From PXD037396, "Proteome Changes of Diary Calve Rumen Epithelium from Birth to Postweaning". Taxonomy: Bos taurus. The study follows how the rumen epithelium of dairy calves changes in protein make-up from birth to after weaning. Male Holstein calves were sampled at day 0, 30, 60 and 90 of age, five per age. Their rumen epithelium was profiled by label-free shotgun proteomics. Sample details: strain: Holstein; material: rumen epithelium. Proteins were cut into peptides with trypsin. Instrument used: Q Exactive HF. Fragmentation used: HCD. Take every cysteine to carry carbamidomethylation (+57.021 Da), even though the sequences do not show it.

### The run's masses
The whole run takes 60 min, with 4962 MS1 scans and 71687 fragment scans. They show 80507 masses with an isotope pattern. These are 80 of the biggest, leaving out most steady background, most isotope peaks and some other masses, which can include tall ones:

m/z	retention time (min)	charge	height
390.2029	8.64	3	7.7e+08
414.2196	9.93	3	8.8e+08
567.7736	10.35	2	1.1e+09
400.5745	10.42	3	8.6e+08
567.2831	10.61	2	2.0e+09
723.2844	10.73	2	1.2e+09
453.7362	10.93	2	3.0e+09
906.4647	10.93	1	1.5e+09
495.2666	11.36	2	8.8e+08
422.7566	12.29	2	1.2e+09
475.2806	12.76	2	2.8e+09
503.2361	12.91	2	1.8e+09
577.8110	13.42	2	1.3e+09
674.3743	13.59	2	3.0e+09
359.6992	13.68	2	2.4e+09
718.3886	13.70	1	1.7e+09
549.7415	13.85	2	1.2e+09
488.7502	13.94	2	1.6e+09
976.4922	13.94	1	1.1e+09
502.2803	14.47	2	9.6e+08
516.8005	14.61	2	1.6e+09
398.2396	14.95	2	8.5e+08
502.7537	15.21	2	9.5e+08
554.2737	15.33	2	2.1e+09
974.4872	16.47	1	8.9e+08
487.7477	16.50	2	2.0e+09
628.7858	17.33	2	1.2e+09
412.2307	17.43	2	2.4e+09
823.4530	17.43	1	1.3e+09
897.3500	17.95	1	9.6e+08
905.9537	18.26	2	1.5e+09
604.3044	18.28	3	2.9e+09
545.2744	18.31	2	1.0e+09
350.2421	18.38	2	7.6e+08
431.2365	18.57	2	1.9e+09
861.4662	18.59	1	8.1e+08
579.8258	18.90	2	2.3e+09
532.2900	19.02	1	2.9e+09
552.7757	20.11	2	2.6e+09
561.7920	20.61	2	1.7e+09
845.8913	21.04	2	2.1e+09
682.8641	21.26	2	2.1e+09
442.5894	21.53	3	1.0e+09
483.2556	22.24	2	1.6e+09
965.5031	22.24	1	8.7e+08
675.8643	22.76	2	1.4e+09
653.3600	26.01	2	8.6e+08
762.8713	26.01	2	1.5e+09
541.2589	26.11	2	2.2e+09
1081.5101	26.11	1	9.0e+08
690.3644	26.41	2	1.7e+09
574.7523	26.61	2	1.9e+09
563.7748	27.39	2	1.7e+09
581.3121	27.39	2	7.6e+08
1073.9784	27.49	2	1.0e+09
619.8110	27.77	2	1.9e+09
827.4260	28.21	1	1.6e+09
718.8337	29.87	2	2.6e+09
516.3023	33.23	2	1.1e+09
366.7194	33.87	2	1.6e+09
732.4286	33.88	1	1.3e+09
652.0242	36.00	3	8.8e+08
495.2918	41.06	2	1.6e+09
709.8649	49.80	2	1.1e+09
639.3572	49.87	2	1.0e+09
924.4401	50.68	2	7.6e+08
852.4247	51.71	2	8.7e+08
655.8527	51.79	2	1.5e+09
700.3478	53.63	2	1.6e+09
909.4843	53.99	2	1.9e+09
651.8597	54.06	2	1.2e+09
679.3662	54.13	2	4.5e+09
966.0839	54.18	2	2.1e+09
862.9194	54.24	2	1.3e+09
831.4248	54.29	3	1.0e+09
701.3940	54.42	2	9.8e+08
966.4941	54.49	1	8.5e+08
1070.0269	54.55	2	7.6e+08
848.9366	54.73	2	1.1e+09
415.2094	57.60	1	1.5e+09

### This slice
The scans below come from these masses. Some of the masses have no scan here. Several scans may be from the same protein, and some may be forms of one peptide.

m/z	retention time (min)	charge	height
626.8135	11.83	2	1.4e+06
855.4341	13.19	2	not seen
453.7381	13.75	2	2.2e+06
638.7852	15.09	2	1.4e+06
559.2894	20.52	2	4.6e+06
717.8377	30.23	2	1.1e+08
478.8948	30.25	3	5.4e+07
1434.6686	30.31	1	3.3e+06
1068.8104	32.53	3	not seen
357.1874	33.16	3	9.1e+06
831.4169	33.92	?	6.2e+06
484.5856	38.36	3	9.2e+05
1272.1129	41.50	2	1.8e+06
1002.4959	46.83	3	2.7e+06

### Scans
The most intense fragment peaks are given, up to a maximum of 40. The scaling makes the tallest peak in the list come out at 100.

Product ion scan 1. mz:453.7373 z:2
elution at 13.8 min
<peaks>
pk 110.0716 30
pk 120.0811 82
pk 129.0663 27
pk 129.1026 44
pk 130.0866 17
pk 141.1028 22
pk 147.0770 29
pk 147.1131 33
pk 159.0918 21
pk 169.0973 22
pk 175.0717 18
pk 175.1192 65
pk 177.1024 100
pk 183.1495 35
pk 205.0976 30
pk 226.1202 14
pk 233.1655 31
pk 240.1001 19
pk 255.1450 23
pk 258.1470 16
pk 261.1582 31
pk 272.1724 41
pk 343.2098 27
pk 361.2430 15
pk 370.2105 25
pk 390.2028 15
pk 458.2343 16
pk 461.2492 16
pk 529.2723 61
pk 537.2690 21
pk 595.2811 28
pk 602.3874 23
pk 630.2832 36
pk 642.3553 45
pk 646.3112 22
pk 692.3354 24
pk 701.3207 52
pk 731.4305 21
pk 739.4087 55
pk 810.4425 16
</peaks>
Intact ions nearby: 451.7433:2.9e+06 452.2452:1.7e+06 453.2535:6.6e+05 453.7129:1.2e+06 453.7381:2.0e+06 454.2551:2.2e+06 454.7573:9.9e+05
Proposed sequence: QQIFENK
Est. probability: 0.95
From: non-specific serine/threonine protein kinase (SLK, G3X696)
Explained peaks: 120.0811 Imm-F | 129.1026 y(1)-H2O | 147.1131 y(1) | 261.1582 y(2) | 370.2105 b(3) | 646.3112 b(5) | 537.2690 y(4) | 240.1001 b(2)-NH3 | 130.0866 y(1)-NH3 | 390.2028 y(3)

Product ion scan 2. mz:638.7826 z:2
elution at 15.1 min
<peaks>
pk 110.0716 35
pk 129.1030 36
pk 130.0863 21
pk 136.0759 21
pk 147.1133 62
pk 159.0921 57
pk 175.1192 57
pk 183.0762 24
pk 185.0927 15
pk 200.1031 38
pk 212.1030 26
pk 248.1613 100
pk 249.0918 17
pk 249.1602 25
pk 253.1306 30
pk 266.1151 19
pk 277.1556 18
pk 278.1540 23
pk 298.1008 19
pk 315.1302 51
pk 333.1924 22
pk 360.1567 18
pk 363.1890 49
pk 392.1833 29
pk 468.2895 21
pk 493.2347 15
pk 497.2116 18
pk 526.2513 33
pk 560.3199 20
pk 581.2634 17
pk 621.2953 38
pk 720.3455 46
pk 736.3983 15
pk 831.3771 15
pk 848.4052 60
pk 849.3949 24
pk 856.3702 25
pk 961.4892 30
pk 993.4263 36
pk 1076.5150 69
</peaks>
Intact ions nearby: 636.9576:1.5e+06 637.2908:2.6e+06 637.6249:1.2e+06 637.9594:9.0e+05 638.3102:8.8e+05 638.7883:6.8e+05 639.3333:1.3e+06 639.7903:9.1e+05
Proposed sequence: NPAHCAEYWK selected as M+1
Est. probability: 0.99
From: Enoyl-CoA delta isomerase 1, mitochondrial (DCI, Q2NL38)
Explained peaks: 147.1133 y(1) | 159.0921 Imm-W | 993.4263 y(7) | 129.1030 y(1)-H2O | 110.0716 Imm-H | 212.1030 b(2) | 856.3702 y(6) | 333.1924 y(2) | 130.0863 y(1)-NH3 | 136.0759 Imm-Y | 266.1151 b(3)-NH3 | 497.2116 y(7)++ | 581.2634 y(9)++

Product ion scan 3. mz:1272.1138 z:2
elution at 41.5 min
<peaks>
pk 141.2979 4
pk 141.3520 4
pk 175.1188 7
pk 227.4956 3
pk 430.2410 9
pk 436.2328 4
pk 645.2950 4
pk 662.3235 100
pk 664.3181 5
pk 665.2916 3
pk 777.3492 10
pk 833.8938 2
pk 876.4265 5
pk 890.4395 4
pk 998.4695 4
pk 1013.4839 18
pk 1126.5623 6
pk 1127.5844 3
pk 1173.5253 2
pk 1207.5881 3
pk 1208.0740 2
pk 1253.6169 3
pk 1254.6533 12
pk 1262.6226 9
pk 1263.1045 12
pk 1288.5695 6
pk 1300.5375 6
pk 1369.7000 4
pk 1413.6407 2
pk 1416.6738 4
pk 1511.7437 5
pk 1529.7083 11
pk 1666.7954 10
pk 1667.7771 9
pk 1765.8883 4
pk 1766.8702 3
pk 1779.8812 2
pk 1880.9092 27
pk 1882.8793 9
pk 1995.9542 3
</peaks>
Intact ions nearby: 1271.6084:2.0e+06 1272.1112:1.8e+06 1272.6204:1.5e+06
Proposed sequence: GAFASLSELHCDKLHVDPENFR selected as M+1
Est. probability: 0.99
From: Hemoglobin fetal subunit beta (P02081) (or a close relative)
Explained peaks: 662.3235 y(5) | 1880.9092 b(17) | 1013.4839 y(8) | 1263.1045 precursor-NH3++ | 1254.6533 y(10) | 1529.7083 y(12) | 1666.7954 b(15) | 777.3492 y(6) | 1262.6226 precursor-H2O++ | 175.1188 y(1) | 1288.5695 b(12) | 1126.5623 y(9) | 876.4265 y(7) | 1511.7437 b(14)-H2O | 1765.8883 b(16) | 436.2328 y(3) | 645.2950 y(5)-NH3 | 1416.6738 b(13) | 998.4695 y(16)++ | 1369.7000 y(11) | 890.4395 y(14)++ | 1995.9542 y(16) | 1207.5881 y(20)++ | 1173.5253 b(11) | 1779.8812 y(14) | 833.8938 b(15)++

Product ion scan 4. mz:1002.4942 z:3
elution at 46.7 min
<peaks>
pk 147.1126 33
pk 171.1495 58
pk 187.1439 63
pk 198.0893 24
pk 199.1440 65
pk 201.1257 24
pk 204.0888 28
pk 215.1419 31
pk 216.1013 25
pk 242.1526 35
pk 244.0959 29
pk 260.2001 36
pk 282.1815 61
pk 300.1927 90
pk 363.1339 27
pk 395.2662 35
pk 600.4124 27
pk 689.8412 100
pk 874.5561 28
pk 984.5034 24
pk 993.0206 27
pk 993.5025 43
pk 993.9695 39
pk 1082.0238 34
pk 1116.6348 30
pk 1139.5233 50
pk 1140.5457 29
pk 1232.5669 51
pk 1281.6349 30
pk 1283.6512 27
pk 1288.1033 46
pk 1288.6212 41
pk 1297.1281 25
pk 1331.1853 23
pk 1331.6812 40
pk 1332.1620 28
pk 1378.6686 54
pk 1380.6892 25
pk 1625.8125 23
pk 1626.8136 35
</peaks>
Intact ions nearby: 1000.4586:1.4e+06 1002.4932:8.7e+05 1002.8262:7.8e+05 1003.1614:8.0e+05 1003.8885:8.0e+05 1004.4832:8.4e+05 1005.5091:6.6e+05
Proposed sequence: VVTIESVDSNMCCGTHVSNLSDLQVIK
Est. probability: 0.55
Next best: VVTIQSVDSNMCCGTHVSNLSDLQVIK selected as M+1 [0.30]
The evidence is split between these peptides.
From: Alanyl-tRNA editing protein Aarsd1 (AARSD1, Q32LK1), if the peptide is right
Explained peaks under the best match: 300.1927 b(3) | 199.1440 b(2) | 282.1815 b(3)-H2O | 171.1495 a(2) | 1232.5669 y(22)++ | 1139.5233 y(20)++ | 1288.1033 y(23)-H2O++ | 260.2001 y(2) | 395.2662 b(4)-H2O | 1082.0238 y(19)++ | 147.1126 y(1) | 1116.6348 y(10) | 600.4124 y(5)

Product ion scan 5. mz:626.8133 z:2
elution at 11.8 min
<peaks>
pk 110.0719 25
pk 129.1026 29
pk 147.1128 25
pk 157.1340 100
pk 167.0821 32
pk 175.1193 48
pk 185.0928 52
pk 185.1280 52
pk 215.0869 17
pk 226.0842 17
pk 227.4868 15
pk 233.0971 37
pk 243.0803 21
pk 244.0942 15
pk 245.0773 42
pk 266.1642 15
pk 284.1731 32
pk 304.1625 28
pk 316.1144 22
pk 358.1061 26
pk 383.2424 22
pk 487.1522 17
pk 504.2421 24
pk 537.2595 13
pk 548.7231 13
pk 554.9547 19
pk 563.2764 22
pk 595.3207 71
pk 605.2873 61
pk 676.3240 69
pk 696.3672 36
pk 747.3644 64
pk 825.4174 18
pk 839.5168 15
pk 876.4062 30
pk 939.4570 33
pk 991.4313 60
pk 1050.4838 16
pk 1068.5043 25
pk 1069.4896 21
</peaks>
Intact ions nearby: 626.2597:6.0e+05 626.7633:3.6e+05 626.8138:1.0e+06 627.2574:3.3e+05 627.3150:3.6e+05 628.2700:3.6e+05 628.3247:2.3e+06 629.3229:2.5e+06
Proposed sequence: ALENETPDVHK
Est. probability: 0.99
From: non-specific serine/threonine protein kinase (SLK, G3X696)
Explained peaks: 157.1340 a(2) | 595.3207 y(5) | 185.1280 b(2) | 696.3672 y(6) | 939.4570 y(8) | 284.1731 y(2) | 129.1026 y(1)-H2O | 147.1128 y(1) | 110.0719 Imm-H | 1068.5043 y(9) | 383.2424 y(3) | 825.4174 y(7) | 1050.4838 y(9)-H2O | 266.1642 y(2)-H2O
Another precursor seems to contribute: EMDEAATAEER, charge 2, m/z 626.26; its peaks: 175.1193 y(1) | 304.1625 y(2) | 504.2421 y(4) | 605.2873 y(5) | 676.3240 y(6) | 747.3644 y(7) | 876.4062 y(8) | 991.4313 y(9)

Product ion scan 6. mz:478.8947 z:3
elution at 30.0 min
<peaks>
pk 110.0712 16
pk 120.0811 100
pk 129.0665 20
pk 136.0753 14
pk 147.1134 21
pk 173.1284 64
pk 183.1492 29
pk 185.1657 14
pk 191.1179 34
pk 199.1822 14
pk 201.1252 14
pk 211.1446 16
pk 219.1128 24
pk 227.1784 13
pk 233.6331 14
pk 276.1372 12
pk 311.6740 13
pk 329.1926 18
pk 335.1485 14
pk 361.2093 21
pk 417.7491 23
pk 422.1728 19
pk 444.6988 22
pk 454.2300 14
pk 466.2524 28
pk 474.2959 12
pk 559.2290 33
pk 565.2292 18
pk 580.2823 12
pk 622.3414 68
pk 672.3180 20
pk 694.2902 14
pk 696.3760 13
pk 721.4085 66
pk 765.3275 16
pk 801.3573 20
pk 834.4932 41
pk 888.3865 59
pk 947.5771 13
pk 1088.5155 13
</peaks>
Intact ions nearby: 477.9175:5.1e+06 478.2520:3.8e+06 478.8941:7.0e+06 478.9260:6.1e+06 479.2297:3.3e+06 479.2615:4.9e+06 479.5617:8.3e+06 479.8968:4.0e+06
Proposed sequence: GAFASLSELHCDK
Est. probability: 0.99
From: Hemoglobin fetal subunit beta (P02081) (or a close relative)
Explained peaks: 120.0811 Imm-F | 888.3865 y(7) | 559.2290 y(4) | 444.6988 y(7)++ | 147.1134 y(1) | 672.3180 y(5) | 129.0665 b(2) | 801.3573 y(6) | 422.1728 y(3) | 110.0712 Imm-H | 1088.5155 y(9) | 276.1372 b(3) | 580.2823 y(10)++
Another precursor seems to contribute: AGNNMLLVGVHGPR, charge 3, m/z 478.93; its peaks: 329.1926 y(3) | 466.2524 y(4) | 622.3414 y(6) | 721.4085 y(7) | 834.4932 y(8) | 947.5771 y(9)

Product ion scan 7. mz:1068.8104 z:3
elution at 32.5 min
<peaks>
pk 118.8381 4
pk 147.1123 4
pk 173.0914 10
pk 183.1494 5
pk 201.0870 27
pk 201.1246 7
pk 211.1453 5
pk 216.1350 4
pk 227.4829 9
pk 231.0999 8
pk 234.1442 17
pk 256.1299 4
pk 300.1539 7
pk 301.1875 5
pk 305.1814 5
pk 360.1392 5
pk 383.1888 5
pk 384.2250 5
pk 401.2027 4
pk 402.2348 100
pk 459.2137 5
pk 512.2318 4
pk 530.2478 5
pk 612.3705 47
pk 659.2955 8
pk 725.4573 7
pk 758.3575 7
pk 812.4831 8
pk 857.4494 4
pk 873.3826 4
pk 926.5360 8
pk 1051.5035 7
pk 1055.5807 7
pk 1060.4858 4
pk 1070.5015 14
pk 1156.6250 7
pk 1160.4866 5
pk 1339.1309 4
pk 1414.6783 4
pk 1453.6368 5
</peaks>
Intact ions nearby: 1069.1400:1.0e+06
Proposed sequence: AEVTEEVEDGKEEDDDEETENSLPIPASK
Est. probability: 0.99
From: non-specific serine/threonine protein kinase (SLK, G3X696)
Explained peaks: 402.2348 y(4) | 612.3705 y(6) | 201.0870 b(2) | 234.1442 y(2) | 173.0914 a(2) | 659.2955 b(6) | 231.0999 TE internal | 926.5360 y(9) | 812.4831 y(8) | 300.1539 b(3) | 1156.6250 y(11) | 725.4573 y(7) | 758.3575 b(7) | 201.1246 VT internal | 1055.5807 y(10) | 305.1814 y(3) | 384.2250 y(4)-H2O | 211.1453 LP internal | 383.1888 b(4)-H2O | 360.1392 TEE internal | 183.1494 LP-CO internal | 530.2478 b(5) | 147.1123 y(1) | 216.1350 y(2)-H2O | 401.2027 b(4) | 256.1299 PAS internal | 512.2318 b(5)-H2O | 1414.6783 y(13)

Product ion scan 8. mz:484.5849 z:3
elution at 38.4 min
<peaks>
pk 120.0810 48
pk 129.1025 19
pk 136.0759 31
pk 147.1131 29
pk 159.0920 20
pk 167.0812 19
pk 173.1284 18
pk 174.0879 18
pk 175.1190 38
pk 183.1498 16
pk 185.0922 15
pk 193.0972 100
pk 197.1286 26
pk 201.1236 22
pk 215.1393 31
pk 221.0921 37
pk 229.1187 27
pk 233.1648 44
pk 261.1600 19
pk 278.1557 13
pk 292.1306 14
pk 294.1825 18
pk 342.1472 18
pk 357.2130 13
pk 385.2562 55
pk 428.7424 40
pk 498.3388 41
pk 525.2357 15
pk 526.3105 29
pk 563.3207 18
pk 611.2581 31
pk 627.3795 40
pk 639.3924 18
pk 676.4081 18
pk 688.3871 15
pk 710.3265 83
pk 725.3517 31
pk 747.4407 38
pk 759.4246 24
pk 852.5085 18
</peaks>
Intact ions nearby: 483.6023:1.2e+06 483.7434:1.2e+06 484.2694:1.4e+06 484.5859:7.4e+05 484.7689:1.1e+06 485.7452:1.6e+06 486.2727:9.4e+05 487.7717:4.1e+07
Proposed sequence: NSPDWGGVITLHR
Est. probability: 0.90
From: Alanyl-tRNA editing protein Aarsd1 (AARSD1, Q32LK1)
Explained peaks: 175.1190 y(1) | 526.3105 y(4) | 159.0920 Imm-W | 174.0879 a(2) | 852.5085 y(8) | 639.3924 y(5)
Another precursor seems to contribute: GYALTALMK, charge 2, m/z 484.27; its peaks: 147.1131 y(1) | 221.0921 b(2) | 278.1557 y(2) | 292.1306 b(3) | 563.3207 y(5) | 676.4081 y(6) | 747.4407 y(7)

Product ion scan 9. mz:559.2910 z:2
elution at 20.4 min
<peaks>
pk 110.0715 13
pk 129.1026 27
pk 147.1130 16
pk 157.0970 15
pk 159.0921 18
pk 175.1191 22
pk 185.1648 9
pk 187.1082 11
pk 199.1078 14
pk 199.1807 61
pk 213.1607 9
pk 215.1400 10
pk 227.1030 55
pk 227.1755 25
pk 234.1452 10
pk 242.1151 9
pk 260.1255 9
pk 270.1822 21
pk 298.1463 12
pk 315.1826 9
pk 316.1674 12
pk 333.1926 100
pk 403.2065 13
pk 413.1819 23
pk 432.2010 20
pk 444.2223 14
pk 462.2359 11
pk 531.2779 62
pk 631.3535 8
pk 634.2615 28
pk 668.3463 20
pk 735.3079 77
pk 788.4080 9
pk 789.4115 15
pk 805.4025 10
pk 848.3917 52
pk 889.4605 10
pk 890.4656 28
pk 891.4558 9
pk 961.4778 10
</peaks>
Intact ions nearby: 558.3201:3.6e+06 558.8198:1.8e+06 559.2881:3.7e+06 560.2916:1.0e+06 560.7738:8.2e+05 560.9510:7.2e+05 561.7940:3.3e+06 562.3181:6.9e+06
Proposed sequence: GVILTSDCPR
Est. probability: 0.99
From: Enoyl-CoA delta isomerase 1, mitochondrial (DCI, Q2NL38)
Explained peaks: 735.3079 y(6) | 848.3917 y(7) | 634.2615 y(5) | 129.1026 a(2) | 175.1191 y(1) | 270.1822 b(3) | 432.2010 y(3) | 157.0970 b(2) | 961.4778 y(8)

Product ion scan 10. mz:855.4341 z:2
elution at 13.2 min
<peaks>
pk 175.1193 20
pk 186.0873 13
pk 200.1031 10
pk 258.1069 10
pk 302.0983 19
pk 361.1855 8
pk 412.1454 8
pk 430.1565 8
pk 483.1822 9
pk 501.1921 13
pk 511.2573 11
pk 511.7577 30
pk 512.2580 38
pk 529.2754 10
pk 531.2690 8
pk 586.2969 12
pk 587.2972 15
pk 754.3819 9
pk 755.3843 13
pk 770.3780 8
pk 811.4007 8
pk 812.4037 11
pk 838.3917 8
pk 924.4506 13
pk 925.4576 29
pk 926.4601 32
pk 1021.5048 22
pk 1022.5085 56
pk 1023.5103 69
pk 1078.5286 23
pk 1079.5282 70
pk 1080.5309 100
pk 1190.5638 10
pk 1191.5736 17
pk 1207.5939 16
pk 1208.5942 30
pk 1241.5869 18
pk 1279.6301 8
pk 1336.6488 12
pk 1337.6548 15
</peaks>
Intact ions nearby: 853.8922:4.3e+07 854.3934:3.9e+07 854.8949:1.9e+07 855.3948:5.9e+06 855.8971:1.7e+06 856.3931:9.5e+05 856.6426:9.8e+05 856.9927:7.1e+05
Proposed sequence: DAGKAMLQGGPPGPAGER selected as M+1
Est. probability: 0.60
Next best: something else [0.40]
From: RNA polymerase II subunit A C-terminal domain phosphatase (CTDP1, A0AAA9TD32), if the peptide is right
Explained peaks: 1023.5103 y(11) 13C | 1022.5085 y(11) | 512.2580 y(11)++ 13C | 511.7577 y(11)++ | 175.1193 y(1) | 587.2972 y(6) 13C | 1337.6548 y(14) | 586.2969 y(6) | 511.2573 y(5)-H2O | 529.2754 y(5) | 361.1855 y(3)

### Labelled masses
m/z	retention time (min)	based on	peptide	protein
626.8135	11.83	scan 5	ALENETPDVHK	SLK
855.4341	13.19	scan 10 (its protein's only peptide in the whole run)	DAGKAMLQGGPPGPAGER selected as M+1 (uncertain)	CTDP1, if the peptide is right (rests on one peptide)
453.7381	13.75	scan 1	QQIFENK	SLK
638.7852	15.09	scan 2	NPAHCAEYWK selected as M+1	DCI
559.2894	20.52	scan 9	GVILTSDCPR	DCI
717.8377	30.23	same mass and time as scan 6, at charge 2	GAFASLSELHCDK	Hemoglobin fetal subunit beta (P02081) (or a close relative)
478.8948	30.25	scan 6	GAFASLSELHCDK	Hemoglobin fetal subunit beta (P02081) (or a close relative)
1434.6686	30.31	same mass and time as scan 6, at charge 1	GAFASLSELHCDK	Hemoglobin fetal subunit beta (P02081) (or a close relative)
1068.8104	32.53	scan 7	AEVTEEVEDGKEEDDDEETENSLPIPASK	SLK
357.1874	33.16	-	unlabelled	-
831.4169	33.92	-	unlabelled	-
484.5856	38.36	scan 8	NSPDWGGVITLHR	AARSD1
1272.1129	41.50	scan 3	GAFASLSELHCDKLHVDPENFR selected as M+1	Hemoglobin fetal subunit beta (P02081) (or a close relative)
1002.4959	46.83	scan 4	VVTIESVDSNMCCGTHVSNLSDLQVIK (uncertain)	AARSD1, if the peptide is right

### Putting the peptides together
- Scans 1, 5 and 7: 3 peptides of non-specific serine/threonine protein kinase (SLK, G3X696). These scans cover residues 309-337, 479-485 and 668-678 of its 1240 residues.
- Scans 2 and 9: 2 peptides of Enoyl-CoA delta isomerase 1, mitochondrial (DCI, Q2NL38). These scans cover residues 94-103 and 118-127 of its 303 residues.
- Scans 3 and 6: 2 peptides of Hemoglobin fetal subunit beta (P02081). These scans cover residues 82-103 of its 145 residues.